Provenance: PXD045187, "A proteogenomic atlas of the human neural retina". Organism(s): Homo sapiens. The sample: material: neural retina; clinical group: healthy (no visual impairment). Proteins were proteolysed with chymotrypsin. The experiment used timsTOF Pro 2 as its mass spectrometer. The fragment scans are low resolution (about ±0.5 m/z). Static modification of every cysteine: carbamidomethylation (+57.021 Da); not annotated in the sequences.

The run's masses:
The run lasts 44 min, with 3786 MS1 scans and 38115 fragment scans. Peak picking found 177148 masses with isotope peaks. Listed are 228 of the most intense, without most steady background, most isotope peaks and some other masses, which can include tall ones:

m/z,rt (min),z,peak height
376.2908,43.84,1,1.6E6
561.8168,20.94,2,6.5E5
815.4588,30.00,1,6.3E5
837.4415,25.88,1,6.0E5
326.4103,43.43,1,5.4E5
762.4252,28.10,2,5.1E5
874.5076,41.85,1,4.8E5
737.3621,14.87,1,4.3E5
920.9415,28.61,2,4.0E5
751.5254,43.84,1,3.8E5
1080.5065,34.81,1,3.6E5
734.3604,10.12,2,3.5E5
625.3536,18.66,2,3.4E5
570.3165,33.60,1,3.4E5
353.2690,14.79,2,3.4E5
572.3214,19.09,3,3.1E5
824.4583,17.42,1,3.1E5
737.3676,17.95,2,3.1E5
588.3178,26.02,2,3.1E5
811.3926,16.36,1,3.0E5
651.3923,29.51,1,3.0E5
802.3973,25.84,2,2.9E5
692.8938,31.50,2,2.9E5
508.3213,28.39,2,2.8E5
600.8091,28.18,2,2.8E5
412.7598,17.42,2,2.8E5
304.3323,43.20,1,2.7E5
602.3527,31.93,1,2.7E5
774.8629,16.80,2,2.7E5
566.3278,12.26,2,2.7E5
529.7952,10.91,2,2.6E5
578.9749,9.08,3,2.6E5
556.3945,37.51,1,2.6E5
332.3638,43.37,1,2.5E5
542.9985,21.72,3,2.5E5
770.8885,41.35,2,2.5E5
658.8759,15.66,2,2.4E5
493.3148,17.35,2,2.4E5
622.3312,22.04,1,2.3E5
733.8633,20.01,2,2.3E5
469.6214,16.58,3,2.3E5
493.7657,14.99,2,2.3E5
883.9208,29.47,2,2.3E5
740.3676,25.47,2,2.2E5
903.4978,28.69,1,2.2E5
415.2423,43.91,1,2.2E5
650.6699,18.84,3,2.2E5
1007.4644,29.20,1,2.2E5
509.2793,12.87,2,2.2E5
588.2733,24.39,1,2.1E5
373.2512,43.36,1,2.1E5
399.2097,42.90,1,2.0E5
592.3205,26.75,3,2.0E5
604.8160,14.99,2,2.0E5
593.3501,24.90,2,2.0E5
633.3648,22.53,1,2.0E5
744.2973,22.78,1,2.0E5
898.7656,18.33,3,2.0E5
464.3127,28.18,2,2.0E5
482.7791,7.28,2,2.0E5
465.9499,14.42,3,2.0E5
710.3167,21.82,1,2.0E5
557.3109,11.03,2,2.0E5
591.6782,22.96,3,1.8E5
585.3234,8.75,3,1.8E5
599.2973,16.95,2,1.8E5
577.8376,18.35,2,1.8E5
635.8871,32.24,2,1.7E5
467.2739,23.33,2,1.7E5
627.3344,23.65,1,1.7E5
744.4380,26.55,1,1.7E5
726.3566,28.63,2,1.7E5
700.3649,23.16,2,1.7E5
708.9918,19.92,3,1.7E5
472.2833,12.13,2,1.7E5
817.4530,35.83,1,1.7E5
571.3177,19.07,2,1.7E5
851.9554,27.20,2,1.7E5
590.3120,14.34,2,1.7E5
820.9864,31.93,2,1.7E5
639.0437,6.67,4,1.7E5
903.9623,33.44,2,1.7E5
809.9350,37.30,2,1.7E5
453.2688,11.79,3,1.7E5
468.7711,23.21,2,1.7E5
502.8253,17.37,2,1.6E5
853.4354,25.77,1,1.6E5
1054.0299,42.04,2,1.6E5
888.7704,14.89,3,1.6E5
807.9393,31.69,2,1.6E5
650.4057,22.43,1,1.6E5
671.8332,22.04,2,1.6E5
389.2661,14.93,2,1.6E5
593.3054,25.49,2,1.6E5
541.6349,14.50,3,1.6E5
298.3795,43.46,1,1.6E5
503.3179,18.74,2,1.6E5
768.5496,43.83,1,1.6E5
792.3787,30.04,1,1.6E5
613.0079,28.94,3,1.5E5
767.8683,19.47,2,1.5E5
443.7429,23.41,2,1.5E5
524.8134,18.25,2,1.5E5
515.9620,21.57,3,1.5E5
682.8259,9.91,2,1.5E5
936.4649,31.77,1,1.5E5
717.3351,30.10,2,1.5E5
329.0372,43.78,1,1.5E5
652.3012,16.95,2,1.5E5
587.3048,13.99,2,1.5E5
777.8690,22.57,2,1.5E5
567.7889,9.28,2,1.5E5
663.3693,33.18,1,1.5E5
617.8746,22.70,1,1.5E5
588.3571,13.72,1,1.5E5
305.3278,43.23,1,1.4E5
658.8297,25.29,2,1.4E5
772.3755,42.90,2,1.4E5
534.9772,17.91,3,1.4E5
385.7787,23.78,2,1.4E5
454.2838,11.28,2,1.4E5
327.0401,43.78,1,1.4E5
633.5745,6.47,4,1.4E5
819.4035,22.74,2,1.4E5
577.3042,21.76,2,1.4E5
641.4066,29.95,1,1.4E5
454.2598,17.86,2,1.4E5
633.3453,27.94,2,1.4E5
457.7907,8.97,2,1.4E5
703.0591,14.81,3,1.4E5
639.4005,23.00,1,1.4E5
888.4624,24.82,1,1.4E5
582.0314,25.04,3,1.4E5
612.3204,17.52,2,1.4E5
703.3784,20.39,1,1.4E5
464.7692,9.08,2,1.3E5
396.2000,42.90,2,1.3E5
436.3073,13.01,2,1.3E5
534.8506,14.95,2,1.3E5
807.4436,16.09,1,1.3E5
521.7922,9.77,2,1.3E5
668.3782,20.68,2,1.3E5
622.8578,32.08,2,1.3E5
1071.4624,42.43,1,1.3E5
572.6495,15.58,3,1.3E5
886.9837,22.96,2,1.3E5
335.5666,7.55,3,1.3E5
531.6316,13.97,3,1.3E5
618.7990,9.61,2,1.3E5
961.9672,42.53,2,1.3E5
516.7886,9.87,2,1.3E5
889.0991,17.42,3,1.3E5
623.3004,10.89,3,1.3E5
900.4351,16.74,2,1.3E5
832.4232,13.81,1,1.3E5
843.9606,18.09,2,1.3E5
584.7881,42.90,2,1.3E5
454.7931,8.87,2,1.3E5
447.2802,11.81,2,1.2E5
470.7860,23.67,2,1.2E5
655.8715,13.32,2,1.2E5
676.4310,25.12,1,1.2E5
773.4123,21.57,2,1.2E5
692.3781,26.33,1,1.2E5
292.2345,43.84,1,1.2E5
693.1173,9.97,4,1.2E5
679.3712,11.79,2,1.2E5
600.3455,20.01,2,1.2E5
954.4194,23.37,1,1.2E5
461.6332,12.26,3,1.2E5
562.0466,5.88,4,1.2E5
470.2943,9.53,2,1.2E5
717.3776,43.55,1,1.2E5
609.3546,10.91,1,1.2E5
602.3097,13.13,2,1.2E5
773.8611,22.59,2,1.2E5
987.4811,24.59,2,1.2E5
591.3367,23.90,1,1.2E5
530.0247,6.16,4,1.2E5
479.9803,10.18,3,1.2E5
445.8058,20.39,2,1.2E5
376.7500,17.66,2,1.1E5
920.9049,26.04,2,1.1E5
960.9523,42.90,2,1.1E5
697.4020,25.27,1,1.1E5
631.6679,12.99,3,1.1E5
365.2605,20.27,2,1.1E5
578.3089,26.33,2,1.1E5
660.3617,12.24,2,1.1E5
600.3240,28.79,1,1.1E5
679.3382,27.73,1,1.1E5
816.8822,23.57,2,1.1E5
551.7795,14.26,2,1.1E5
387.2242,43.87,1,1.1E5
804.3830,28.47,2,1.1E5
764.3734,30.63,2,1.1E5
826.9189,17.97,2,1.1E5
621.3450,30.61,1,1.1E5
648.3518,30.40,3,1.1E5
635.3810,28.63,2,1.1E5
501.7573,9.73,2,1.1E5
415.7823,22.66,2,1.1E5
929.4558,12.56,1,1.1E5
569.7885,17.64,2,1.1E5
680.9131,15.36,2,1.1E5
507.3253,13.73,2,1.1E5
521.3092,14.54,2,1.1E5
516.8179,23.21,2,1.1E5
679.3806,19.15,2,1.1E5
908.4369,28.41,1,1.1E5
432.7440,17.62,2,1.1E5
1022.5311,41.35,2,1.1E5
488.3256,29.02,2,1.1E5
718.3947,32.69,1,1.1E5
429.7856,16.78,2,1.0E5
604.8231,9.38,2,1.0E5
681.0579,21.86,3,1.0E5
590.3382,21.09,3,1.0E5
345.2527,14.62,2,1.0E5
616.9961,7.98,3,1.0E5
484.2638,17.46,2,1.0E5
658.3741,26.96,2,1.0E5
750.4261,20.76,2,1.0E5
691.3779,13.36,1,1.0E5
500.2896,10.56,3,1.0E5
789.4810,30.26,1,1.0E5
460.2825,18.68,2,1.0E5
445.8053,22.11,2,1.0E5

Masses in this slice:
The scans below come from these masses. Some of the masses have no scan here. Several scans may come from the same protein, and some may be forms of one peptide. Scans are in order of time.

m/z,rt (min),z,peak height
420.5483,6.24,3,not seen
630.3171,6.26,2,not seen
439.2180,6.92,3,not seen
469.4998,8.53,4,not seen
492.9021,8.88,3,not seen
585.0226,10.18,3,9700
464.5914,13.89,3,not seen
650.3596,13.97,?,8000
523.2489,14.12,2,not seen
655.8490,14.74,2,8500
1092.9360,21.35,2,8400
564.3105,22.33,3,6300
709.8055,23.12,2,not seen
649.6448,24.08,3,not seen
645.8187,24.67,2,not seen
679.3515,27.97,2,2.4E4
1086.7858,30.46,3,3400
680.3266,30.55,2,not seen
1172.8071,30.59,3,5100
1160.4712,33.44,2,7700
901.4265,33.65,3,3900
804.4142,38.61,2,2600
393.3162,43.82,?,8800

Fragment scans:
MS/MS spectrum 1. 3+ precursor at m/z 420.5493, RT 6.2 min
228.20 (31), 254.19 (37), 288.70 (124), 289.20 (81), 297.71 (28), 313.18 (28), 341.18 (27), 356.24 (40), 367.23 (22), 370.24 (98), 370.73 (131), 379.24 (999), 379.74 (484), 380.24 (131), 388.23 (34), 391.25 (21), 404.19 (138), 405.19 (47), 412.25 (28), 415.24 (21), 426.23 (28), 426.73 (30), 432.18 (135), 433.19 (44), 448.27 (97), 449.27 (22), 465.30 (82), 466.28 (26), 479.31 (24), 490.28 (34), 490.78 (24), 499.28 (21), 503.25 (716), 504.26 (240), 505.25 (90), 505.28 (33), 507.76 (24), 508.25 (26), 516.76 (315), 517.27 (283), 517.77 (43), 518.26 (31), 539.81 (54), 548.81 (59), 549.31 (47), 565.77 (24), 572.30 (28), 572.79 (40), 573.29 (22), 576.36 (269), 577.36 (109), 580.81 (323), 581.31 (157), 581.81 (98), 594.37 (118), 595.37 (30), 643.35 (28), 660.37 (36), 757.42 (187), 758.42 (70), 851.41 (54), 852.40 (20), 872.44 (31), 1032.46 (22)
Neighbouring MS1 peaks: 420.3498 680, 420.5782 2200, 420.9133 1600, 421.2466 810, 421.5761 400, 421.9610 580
Fragment matches:
367.23,y3
660.37,y5
757.42,y6
872.44,y7
1032.46,y8
516.76,y8²⁺
580.81,y9²⁺
228.20,b2
388.23,b3
503.25,b4
539.81,b9²⁺
758.42,y6 isotope
Proposed sequence: VKCDPRHGKY - 99%
Source protein: Tubulin alpha-1A chain (TUBA1A, Q71U36) (or a close relative)

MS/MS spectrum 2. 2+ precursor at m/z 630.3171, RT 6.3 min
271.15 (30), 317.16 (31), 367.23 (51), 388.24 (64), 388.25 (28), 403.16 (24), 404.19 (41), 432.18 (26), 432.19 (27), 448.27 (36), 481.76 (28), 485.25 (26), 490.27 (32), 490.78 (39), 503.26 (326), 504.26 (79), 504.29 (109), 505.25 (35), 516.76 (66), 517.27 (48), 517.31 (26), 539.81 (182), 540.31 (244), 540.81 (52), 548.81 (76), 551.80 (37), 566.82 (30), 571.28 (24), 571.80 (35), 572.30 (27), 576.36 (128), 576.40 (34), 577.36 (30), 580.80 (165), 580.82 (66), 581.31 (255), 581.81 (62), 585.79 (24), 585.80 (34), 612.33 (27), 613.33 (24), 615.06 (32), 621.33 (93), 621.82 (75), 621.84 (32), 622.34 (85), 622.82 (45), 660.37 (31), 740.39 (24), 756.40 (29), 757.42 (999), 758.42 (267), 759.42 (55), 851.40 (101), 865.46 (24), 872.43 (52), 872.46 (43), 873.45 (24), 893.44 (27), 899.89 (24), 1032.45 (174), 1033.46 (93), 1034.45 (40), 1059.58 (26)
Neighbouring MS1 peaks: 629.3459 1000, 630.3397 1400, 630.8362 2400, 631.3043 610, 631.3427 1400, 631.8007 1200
Same neutral mass as scan 1, in a different charge state and at about the same time. Recurring here: scan 1's b9²⁺, y3, y5, y6, y7, y8, y8²⁺ and y9²⁺.
Fragment matches:
367.23,y3
504.29,y4
660.37,y5
757.42,y6
872.43,y7
1032.45,y8
516.76,y8²⁺
580.80,y9²⁺
388.24,b3
503.26,b4
756.40,b6
893.44,b7
539.81,b9²⁺
740.39,y6-NH3
485.25,b4-H2O
865.46,a7
621.33,precursor-H2O²⁺
505.25,y4 isotope
758.42,y6 isotope
1033.46,y8 isotope
Proposed sequence: VKCDPRHGKY - 99%
Source protein: Tubulin alpha-1A chain (TUBA1A, Q71U36) (or a close relative)

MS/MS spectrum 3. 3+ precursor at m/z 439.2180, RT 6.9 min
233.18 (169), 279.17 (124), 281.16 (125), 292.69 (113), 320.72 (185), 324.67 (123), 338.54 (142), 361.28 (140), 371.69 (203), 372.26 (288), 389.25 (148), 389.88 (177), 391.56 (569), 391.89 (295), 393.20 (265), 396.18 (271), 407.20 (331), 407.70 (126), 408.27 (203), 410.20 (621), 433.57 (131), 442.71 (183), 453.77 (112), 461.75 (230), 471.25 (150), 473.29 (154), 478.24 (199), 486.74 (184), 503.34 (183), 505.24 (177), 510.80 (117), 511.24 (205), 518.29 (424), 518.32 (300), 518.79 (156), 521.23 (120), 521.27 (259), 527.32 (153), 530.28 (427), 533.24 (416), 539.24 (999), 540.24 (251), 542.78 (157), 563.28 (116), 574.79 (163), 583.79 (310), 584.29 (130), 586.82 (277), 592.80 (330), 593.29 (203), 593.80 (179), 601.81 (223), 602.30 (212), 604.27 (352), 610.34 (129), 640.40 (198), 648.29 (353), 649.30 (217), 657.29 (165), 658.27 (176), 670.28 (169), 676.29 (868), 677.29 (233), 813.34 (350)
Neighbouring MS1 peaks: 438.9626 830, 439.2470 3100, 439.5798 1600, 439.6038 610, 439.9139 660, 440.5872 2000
Fragment matches:
233.18,y2
361.28,y3
503.34,y5
640.40,y6
320.72,y6²⁺
389.25,y7²⁺
453.77,y8²⁺
518.29,y9²⁺
586.82,y10²⁺
391.56,y10³⁺
281.16,b2
410.20,b3
539.24,b4
676.29,b5
813.34,b6
407.20,b6²⁺
442.71,b7²⁺
478.24,b8²⁺
592.80,b10²⁺
521.23,b4-H2O
540.24,b4 isotope
677.29,b5 isotope
Proposed sequence: [+42.0106]-THEEHHAAKTL - 99%
Source protein: ATP-dependent 6-phosphofructokinase, muscle type (PFKM, P08237)

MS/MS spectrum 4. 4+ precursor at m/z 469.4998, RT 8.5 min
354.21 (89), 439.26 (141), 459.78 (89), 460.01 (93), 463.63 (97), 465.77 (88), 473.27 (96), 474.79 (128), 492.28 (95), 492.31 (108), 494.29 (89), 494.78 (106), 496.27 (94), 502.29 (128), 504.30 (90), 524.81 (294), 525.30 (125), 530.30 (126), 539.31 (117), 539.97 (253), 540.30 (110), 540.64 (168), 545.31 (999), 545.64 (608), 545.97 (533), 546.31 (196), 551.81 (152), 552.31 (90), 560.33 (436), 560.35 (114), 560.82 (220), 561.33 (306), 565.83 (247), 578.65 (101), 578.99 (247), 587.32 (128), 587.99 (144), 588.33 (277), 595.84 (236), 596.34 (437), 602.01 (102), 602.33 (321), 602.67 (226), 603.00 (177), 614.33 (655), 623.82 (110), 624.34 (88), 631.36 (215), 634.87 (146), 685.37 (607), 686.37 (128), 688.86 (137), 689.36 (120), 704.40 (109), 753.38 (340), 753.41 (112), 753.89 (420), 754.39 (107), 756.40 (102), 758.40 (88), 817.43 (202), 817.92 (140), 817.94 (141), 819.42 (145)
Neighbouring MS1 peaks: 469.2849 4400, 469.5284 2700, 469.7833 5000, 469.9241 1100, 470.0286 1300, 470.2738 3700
Fragment matches: no ion series assigned
Proposed sequence: unidentified

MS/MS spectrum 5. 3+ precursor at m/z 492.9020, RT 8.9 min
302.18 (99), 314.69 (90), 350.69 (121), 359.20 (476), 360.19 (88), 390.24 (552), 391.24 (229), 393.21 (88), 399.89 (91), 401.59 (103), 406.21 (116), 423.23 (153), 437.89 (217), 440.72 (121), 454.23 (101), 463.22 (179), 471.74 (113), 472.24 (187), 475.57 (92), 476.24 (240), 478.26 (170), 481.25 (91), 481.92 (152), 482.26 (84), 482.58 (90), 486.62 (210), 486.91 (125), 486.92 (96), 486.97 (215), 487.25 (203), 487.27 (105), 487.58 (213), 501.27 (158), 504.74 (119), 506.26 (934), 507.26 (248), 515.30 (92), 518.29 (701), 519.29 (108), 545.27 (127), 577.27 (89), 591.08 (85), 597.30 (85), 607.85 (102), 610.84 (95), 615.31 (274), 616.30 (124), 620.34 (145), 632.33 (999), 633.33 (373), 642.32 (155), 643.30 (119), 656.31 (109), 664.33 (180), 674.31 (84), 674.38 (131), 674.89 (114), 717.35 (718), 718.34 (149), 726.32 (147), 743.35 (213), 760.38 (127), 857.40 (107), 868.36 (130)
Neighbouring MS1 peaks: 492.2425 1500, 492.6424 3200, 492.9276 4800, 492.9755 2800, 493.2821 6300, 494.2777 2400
Fragment matches:
390.24,y3
518.29,y4
632.33,y5
760.38,y6
437.89,y7²⁺
506.26,b4
302.18,b5²⁺
717.35,b6
423.23,b7²⁺
501.27,y4-NH3
615.31,y5-NH3
359.20,b3 or b6²⁺
507.26,b4 isotope
519.29,y4 isotope
616.30,y5-NH3 isotope
633.33,y5 isotope
718.34,b6 isotope
Proposed sequence: DSRFPNQNQTRN - 99%
Source protein: Cytochrome c oxidase subunit 6B1 (COX6B1, P14854)

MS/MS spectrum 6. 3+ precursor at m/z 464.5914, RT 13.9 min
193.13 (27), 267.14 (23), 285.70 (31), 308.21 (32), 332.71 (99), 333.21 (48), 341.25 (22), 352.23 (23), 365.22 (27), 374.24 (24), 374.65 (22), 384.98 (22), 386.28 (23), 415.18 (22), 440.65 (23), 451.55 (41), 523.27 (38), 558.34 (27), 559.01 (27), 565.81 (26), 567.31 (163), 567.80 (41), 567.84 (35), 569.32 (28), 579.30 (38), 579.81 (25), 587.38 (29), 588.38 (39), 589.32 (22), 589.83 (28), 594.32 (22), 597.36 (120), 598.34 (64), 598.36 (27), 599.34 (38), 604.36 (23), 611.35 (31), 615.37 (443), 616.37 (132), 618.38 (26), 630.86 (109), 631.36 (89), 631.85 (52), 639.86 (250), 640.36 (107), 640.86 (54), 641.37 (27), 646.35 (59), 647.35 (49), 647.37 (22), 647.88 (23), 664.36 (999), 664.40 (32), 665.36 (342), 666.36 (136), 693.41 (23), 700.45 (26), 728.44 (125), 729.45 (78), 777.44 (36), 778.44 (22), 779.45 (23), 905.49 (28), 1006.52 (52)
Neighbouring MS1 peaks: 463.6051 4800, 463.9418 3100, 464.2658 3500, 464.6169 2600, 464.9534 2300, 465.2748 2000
Fragment matches:
567.31,y4
664.36,y5
332.71,y5²⁺
777.44,y6
905.49,y7
1006.52,y8
567.80,y9²⁺
611.35,y10²⁺
639.86,y11²⁺
386.28,b4
615.37,b6
308.21,b6²⁺
728.44,b7
646.35,y5-H2O
630.86,y11-H2O²⁺
616.37,b6 isotope
778.44,y6 isotope
Proposed sequence: IGSKTQIPTQRY - 99%
Source protein: Proteasome subunit alpha type-1 (PSMA1, P25786)

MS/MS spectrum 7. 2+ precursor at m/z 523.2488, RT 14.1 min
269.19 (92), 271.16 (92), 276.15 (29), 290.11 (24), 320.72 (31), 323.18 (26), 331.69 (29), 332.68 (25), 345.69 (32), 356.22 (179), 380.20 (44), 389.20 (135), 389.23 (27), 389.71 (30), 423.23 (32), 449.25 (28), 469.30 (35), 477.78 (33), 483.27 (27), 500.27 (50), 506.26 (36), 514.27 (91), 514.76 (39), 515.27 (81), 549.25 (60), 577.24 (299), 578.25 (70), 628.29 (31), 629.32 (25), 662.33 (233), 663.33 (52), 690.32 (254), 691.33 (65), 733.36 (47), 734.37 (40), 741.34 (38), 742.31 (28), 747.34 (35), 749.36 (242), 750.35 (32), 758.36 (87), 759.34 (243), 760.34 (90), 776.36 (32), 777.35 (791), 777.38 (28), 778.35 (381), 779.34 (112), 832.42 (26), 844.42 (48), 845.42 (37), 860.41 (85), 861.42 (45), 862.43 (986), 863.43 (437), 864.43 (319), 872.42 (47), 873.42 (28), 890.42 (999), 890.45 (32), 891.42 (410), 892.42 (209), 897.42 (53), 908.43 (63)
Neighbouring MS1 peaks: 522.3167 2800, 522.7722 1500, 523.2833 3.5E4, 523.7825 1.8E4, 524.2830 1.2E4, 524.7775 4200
Fragment matches:
269.19,y2
356.22,y3
469.30,y4
758.36,y6
577.24,b4
690.32,b5
777.35,b6
890.42,b7
897.42,y7-NH3
271.16,b2-NH3
759.34,b6-H2O
872.42,b7-H2O
389.20,a3
549.25,a4
662.33,a5
749.36,a6
514.27,precursor-H2O²⁺
578.25,b4 isotope
691.33,b5 isotope
Proposed sequence: MRECISIH - 90%; MRECLSIH - 10%
The sequence fits with Ile and with Leu.
Source protein: Tubulin alpha-1A chain (TUBA1A, Q71U36) (or a close relative)

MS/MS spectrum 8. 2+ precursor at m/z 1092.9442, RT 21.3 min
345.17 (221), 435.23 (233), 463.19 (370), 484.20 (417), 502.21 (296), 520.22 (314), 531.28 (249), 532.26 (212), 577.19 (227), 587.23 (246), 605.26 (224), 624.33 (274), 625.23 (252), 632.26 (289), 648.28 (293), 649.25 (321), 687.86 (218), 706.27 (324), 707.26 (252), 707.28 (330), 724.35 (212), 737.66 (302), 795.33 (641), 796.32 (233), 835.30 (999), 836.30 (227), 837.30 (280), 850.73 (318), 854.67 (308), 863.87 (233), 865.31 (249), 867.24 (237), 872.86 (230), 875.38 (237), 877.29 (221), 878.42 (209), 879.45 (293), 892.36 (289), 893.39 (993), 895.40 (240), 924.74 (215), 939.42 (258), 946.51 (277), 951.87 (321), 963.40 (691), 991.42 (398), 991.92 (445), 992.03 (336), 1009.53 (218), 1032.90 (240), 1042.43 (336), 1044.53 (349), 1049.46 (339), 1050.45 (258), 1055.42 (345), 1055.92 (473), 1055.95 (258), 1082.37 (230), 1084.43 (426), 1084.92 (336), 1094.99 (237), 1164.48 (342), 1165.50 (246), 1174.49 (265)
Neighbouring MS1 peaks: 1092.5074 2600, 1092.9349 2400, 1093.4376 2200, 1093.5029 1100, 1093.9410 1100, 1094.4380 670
Fragment matches:
463.19,y4
520.22,y5
649.25,y6
706.27,y7
835.30,y8
893.39,b7
1049.46,b9
1164.48,b10
1055.42,b19²⁺
502.21,y5-H2O
648.28,b5-NH3
875.38,b7-H2O
345.17,a3
865.31,a7
836.30,y8 isotope
1050.45,b9 isotope
1165.50,b10 isotope
Proposed sequence: EKDYEEVGVDSVEGEGEEEG - 90%
Source protein: Tubulin alpha-1A chain (TUBA1A, Q71U36) (or a close relative)

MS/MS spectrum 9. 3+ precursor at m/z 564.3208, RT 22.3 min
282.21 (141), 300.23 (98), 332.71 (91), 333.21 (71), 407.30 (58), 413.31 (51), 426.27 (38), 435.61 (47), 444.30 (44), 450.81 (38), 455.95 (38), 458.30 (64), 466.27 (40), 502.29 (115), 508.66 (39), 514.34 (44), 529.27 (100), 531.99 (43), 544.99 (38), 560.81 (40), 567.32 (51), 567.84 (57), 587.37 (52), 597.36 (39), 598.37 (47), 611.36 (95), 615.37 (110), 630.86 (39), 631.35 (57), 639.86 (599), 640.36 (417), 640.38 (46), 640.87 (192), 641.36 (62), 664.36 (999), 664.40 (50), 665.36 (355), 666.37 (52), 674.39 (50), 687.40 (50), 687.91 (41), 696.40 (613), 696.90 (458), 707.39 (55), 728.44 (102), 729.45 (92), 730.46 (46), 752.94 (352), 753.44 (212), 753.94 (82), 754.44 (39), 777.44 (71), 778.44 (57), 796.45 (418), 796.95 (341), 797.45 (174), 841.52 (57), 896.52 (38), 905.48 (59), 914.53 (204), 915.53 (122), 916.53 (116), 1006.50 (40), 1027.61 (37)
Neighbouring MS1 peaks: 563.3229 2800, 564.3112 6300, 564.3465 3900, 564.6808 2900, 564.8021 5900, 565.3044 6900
Compared with scan 6, the neutral mass is about 299.19 Da heavier. Shared peaks include that scan's y5, y5²⁺, y6, y7, y8, y9²⁺, y10²⁺ and y11²⁺. Shifted by that mass: scan 6's b6 to 914.53 (b9 here), b7 to 1027.61 (b10 here).
Fragment matches:
466.27,y3
567.32,y4
664.36,y5
332.71,y5²⁺
777.44,y6
905.48,y7
1006.50,y8
567.84,y9²⁺
611.36,y10²⁺
639.86,y11²⁺
696.40,y12²⁺
752.94,y13²⁺
502.29,y13³⁺
796.45,y14²⁺
300.23,b3
413.31,b4
914.53,b9
1027.61,b10
514.34,b10²⁺
282.21,b3-H2O
529.27,a6
915.53,b9 isotope
Proposed sequence: VSLIGSKTQIPTQRY - 99%
Source protein: Proteasome subunit alpha type-1 (PSMA1, P25786)

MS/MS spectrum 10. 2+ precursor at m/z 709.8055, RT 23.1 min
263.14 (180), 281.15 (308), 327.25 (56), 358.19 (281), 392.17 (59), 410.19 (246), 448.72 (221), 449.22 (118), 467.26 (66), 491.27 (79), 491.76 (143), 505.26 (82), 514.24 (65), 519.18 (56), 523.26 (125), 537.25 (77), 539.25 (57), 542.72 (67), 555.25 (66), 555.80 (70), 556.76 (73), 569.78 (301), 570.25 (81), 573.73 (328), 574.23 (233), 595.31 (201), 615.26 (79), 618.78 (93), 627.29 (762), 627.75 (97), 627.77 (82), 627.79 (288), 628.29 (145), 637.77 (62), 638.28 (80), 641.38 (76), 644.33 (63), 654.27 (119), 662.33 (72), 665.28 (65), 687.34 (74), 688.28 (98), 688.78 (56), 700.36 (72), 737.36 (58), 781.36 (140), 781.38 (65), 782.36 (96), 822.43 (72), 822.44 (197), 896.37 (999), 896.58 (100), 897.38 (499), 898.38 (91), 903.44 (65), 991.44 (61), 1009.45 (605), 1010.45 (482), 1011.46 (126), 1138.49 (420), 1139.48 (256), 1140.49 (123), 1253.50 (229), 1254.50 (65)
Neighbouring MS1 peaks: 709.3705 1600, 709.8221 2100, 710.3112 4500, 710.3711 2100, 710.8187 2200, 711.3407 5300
Fragment matches:
281.15,y2
410.19,y3
523.26,y4
638.28,y5
467.26,b4
595.31,b5
781.36,b7
896.37,b8
448.72,b8²⁺
1009.45,b9
1138.49,b10
569.78,b10²⁺
1253.50,b11
627.29,b11²⁺
263.14,y2-H2O
392.17,y3-H2O
644.33,y11-H2O²⁺
449.22,b4-H2O
991.44,b9-H2O
505.26,y4-H2O or b9²⁺
1010.45,b9 isotope
1139.48,b10 isotope
1254.50,b11 isotope
Proposed sequence: LESHQDADIEDF - 99%
Source protein: Endoplasmic reticulum chaperone BiP (HSPA5, P11021)

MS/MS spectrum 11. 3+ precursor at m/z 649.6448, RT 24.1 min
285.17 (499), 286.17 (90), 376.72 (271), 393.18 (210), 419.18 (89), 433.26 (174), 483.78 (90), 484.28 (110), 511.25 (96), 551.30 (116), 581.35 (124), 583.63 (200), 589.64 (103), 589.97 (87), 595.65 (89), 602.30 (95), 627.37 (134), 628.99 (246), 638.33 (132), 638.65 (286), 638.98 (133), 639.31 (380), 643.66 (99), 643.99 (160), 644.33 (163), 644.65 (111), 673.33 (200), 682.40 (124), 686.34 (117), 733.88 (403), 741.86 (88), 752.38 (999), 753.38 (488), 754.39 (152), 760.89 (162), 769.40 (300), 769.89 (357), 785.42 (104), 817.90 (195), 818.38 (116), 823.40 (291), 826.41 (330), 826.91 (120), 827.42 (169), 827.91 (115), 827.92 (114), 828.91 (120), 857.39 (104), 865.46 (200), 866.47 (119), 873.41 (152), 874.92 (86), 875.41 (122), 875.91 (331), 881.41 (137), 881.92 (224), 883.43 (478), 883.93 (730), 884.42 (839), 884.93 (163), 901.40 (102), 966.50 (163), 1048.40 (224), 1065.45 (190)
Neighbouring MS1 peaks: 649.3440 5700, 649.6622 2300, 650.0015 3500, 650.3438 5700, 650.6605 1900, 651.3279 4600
Fragment matches:
285.17,b2
511.25,b4
639.31,b5
752.38,b6
376.72,b6²⁺
865.46,b7
433.26,b7²⁺
966.50,b8
483.78,b8²⁺
733.88,b13²⁺
769.40,b14²⁺
826.41,b15²⁺
883.93,b16²⁺
393.18,y3-NH3
643.99,precursor-H2O³⁺
753.38,b6 isotope
866.47,b7 isotope
Proposed sequence: FHPEQLITGKEDAANNY - 98%
Source protein: Tubulin alpha-1A chain (TUBA1A, Q71U36) (or a close relative)

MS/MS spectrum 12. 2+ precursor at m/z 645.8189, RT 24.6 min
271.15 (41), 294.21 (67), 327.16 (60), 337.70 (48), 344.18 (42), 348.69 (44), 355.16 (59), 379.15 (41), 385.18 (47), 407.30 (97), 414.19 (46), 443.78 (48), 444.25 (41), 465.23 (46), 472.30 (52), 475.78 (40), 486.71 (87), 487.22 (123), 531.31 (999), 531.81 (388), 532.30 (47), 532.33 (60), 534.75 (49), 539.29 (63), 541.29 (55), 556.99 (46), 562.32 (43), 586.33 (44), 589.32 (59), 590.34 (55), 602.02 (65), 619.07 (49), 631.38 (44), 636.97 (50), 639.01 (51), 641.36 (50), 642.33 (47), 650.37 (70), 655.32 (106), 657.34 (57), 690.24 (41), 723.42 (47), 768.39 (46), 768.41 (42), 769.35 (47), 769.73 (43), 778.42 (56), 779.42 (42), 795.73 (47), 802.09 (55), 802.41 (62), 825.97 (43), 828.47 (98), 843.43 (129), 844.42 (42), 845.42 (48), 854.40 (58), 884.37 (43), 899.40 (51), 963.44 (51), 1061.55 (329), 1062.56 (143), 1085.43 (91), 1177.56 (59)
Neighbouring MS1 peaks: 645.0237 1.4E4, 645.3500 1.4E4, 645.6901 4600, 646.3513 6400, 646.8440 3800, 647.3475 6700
Fragment matches:
294.21,y2
407.30,y3
650.37,y5
778.42,y6
1061.55,y9
531.31,y9²⁺
327.16,b3
414.19,b4
641.36,b6
769.35,b7
884.37,b8
1062.56,y9 isotope
Proposed sequence: NDPSVQQDIKF - 99%
Source protein: Endoplasmic reticulum chaperone BiP (HSPA5, P11021)

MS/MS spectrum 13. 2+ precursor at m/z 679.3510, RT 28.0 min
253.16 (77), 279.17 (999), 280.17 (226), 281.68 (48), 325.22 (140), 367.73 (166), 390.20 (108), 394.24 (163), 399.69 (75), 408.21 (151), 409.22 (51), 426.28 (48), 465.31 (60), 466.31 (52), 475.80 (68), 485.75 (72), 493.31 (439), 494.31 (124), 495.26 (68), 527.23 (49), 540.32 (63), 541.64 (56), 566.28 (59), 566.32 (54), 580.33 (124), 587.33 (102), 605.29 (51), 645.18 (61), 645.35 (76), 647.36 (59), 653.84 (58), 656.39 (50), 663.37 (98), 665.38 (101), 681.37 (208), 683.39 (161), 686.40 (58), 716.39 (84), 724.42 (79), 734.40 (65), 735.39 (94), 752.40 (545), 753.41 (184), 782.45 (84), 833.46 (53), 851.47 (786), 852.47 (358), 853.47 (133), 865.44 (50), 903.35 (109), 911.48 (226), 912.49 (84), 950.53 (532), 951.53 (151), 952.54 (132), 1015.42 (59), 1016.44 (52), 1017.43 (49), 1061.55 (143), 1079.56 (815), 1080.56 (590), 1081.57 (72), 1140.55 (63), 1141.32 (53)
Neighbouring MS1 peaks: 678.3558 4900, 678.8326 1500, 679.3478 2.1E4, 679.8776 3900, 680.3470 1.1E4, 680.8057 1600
Fragment matches:
279.17,y2
408.21,y3
865.44,y8
394.24,b4
493.31,b5
580.33,b6
681.37,b7
752.40,b8
851.47,b9
950.53,b10
1079.56,b11
390.20,y3-H2O
663.37,b7-H2O
734.40,b8-H2O
735.39,b8-NH3
833.46,b9-H2O
1061.55,b11-H2O
465.31,a5
724.42,a8
409.22,y3 isotope
494.31,b5 isotope
753.41,b8 isotope
852.47,b9 isotope
951.53,b10 isotope
1080.56,b11 isotope
Proposed sequence: PAPQVSTAVVEPY - 99%
Source protein: Tubulin alpha-1A chain (TUBA1A, Q71U36) (or a close relative)

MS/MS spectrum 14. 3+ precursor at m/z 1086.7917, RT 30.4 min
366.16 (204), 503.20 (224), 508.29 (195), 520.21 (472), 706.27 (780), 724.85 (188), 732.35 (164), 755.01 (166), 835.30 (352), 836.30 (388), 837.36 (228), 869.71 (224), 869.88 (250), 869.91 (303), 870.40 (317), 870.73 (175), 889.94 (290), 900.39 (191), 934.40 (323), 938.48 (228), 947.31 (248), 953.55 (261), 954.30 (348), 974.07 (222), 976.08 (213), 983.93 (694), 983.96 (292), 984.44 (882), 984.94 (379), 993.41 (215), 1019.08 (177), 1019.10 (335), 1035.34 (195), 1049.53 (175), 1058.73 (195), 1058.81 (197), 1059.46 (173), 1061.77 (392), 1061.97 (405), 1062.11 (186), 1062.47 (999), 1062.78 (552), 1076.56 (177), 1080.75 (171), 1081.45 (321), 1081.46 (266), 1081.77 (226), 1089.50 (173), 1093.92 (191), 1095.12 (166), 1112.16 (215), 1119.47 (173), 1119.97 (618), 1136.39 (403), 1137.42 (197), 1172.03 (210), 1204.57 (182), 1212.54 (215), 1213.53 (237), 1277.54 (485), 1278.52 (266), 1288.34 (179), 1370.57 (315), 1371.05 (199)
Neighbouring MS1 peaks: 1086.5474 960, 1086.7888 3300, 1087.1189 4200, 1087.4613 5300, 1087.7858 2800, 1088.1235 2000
Against scan 8, the neutral mass is about 1073.48 Da heavier. The peaks in common include scan 8's y5, y7 and y8.
Fragment matches:
520.21,y5
706.27,y7
835.30,y8
934.40,y9
1136.39,y11
869.91,b15²⁺
984.44,b17²⁺
1062.47,b19²⁺
1119.97,b20²⁺
1212.54,b22²⁺
1277.54,b23²⁺
1370.57,b25²⁺
1019.10,b28³⁺
1137.42,y11 isotope
Proposed sequence: SEAREDMAALEKDYEEVGVDSVEGEGEEEG - 90%
Source protein: Tubulin alpha-1A chain (TUBA1A, Q71U36) (or a close relative)

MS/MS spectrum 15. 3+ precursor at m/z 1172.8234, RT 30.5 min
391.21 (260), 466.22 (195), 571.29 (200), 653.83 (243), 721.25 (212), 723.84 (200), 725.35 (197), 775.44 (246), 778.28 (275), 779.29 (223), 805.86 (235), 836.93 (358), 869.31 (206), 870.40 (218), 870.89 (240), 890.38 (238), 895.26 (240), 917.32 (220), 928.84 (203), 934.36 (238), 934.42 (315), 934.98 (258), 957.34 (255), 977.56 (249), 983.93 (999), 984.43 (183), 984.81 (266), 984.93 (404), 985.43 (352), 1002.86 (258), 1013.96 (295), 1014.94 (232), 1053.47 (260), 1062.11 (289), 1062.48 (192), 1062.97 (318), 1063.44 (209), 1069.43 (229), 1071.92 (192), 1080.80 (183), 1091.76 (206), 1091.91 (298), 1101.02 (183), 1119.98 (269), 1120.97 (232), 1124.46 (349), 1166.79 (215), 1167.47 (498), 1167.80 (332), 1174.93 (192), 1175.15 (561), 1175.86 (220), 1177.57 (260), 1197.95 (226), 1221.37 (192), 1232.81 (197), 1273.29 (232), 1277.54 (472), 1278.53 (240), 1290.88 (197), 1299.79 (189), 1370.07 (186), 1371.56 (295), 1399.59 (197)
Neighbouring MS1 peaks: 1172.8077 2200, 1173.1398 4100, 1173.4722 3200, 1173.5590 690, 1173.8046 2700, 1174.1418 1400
Relative to scan 14, this peptide measures about 258.10 Da heavier. Shared peaks include that scan's b20²⁺, b23²⁺ and b25²⁺. Moved by the same mass: that scan's y5 to 778.28 (y7 here).
Fragment matches:
721.25,y6
778.28,y7
1101.02,y30³⁺
890.38,b8
723.84,b13²⁺
934.42,b16²⁺
983.93,b17²⁺
1119.98,b20²⁺
1277.54,b23²⁺
1370.07,b25²⁺
1062.11,b19²⁺ or b29³⁺
Proposed sequence: SEAREDMAALEKDYEEVGVDSVEGEGEEEGEE - 90%
Source protein: Tubulin alpha-1A chain (TUBA1A, Q71U36) (or a close relative)

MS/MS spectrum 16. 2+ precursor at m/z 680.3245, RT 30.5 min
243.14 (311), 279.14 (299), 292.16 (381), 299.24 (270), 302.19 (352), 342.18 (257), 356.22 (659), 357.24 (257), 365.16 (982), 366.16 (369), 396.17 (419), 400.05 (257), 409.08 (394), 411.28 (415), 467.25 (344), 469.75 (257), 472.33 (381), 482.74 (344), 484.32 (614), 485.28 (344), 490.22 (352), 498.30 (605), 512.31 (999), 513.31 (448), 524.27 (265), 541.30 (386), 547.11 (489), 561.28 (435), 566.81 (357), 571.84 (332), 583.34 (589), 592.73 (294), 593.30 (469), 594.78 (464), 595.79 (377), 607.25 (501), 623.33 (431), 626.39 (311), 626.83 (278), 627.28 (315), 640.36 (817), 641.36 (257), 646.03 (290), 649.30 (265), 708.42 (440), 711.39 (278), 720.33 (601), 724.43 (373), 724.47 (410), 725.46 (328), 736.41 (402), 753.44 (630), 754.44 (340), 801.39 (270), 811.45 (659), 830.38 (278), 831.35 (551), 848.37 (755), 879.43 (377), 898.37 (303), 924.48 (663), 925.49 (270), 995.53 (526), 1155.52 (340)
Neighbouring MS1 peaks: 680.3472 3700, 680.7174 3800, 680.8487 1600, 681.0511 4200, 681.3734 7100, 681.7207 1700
Fragment matches:
365.16,y2
607.25,y5
720.33,y6
848.37,y7
356.22,b4
512.31,b6
640.36,b7
753.44,b8
924.48,b10
995.53,b11
1155.52,b12
830.38,y7-H2O
396.17,b5-NH3
513.31,b6 isotope
641.36,b7 isotope
754.44,b8 isotope
925.49,b10 isotope
Proposed sequence: VGQAGVQIGNACW - 99%
Source protein: Tubulin alpha-1A chain (TUBA1A, Q71U36) (or a close relative)

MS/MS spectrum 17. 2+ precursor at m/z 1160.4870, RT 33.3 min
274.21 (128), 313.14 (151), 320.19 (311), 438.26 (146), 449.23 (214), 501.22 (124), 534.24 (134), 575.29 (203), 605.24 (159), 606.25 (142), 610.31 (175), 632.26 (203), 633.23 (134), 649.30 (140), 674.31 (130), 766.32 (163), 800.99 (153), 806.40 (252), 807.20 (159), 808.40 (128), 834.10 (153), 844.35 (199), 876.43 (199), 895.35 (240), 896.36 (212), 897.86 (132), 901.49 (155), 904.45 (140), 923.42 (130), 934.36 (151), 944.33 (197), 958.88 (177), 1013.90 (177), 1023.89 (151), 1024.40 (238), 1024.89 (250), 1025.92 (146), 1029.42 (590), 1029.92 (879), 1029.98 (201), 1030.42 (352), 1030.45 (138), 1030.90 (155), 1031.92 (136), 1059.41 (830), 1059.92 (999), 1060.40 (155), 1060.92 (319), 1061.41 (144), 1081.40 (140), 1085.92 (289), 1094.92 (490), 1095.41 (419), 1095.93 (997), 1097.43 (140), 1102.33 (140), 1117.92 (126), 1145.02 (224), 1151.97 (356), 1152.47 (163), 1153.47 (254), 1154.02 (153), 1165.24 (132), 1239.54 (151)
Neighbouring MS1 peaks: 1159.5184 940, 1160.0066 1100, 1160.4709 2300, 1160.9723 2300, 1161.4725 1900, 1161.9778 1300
Fragment matches:
274.21,y3
649.30,y6
876.43,y8
1239.54,y11
1029.92,y19²⁺
320.19,b3
449.23,b4
766.32,b7
895.35,b8
1081.40,b10
1059.41,b19²⁺
1094.92,b20²⁺
934.36,b9-H2O
1151.97,precursor-H2O²⁺
Proposed sequence: YVGEGMEEGEFSEAREDMAAL - 99%
Source protein: Tubulin alpha-1A chain (TUBA1A, Q71U36) (or a close relative)

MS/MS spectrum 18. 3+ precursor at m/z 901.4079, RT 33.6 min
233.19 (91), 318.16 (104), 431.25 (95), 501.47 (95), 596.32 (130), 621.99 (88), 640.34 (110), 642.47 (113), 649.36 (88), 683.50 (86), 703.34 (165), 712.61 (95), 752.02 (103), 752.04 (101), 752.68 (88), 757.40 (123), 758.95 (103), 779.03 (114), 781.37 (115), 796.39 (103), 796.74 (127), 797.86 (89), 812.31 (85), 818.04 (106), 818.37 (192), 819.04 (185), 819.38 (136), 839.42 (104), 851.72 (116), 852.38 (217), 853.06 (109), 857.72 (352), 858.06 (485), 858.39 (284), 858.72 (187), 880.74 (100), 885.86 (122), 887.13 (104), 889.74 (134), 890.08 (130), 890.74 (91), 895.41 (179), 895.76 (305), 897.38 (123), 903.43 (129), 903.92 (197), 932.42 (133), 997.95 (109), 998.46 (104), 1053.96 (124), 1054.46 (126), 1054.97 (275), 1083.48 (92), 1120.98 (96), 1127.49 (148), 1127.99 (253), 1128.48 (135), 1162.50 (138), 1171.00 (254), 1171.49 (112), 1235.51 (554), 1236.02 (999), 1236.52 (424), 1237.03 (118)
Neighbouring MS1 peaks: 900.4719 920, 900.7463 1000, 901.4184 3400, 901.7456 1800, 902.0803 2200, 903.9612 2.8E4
Fragment matches:
233.19,y2
596.32,y5
897.38,y8
640.34,b11²⁺
757.40,b13²⁺
903.92,b15²⁺
932.42,b16²⁺
1054.46,b18²⁺
1127.99,b19²⁺
1171.00,b20²⁺
1236.02,b21²⁺
858.06,b22³⁺
431.25,y4-H2O
895.76,precursor-H2O³⁺
Proposed sequence: SSQHQARIEIESFYEGEDFSETL - 90%
Source protein: Endoplasmic reticulum chaperone BiP (HSPA5, P11021)

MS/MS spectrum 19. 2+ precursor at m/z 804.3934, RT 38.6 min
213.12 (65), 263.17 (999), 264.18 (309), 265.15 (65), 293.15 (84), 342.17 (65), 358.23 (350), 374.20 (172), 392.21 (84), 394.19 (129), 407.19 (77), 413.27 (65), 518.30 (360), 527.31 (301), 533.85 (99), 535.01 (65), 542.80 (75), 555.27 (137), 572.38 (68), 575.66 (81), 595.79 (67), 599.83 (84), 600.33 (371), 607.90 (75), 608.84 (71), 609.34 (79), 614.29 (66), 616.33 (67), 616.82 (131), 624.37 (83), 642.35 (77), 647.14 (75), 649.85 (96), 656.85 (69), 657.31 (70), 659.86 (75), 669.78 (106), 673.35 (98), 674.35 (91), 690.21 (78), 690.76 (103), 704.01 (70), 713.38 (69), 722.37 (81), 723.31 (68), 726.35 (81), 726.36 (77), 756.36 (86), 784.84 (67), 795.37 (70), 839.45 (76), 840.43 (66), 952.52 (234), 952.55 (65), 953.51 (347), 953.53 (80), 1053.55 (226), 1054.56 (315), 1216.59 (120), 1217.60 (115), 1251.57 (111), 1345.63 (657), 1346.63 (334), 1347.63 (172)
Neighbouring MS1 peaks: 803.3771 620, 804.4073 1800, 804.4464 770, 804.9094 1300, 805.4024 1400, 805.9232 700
Fragment matches:
263.17,y2
392.21,y3
555.27,y4
358.23,b3
726.35,b6
839.45,b7
952.52,b8
1053.55,b9
527.31,b9²⁺
1216.59,b10
1345.63,b11
673.35,b11²⁺
374.20,y3-H2O
616.82,y10-H2O²⁺
795.37,precursor-H2O²⁺
1217.60,b10 isotope
1346.63,b11 isotope
Proposed sequence: DIERPDLITYEPF - 90%
Source protein: Actin-binding LIM protein 1 (ABLIM1, O14639)

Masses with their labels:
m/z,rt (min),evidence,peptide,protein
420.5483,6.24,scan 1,VKCDPRHGKY,TUBA1A (or a close relative)
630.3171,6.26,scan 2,VKCDPRHGKY,TUBA1A (or a close relative)
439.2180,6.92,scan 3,[+42.0106]-THEEHHAAKTL,PFKM
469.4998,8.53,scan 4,unknown,-
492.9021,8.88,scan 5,DSRFPNQNQTRN,COX6B1
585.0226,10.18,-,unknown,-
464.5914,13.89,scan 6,IGSKTQIPTQRY,PSMA1
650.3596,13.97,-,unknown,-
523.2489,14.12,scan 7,MRECISIH,TUBA1A (or a close relative)
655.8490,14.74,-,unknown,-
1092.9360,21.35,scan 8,EKDYEEVGVDSVEGEGEEEG,TUBA1A (or a close relative)
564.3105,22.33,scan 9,VSLIGSKTQIPTQRY,PSMA1
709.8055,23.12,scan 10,LESHQDADIEDF,HSPA5
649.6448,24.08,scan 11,FHPEQLITGKEDAANNY,TUBA1A (or a close relative)
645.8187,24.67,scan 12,NDPSVQQDIKF,HSPA5
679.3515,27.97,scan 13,PAPQVSTAVVEPY,TUBA1A (or a close relative)
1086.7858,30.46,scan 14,SEAREDMAALEKDYEEVGVDSVEGEGEEEG,TUBA1A (or a close relative)
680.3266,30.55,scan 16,VGQAGVQIGNACW,TUBA1A (or a close relative)
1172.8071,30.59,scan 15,SEAREDMAALEKDYEEVGVDSVEGEGEEEGEE,TUBA1A (or a close relative)
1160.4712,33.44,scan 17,YVGEGMEEGEFSEAREDMAAL,TUBA1A (or a close relative)
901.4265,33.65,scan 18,SSQHQARIEIESFYEGEDFSETL,HSPA5
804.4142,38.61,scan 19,DIERPDLITYEPF,ABLIM1
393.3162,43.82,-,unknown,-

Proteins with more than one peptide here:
- Scans 1, 2, 7, 8, 11, 13, 14, 15, 16 and 17: 9 peptides of Tubulin alpha-1A chain (TUBA1A, Q71U36). These scans cover residues 1-21, 87-103, 173-185, 303-312 and 408-450 of its 451 residues. Each could also come from a close relative.
- Scans 6 and 9: 2 peptides of Proteasome subunit alpha type-1 (PSMA1, P25786). These scans cover residues 109-123 of its 263 residues.
- Scans 10, 12 and 18: 3 peptides of Endoplasmic reticulum chaperone BiP (HSPA5, P11021). These scans cover residues 104-114, 300-322 and 605-616 of its 654 residues.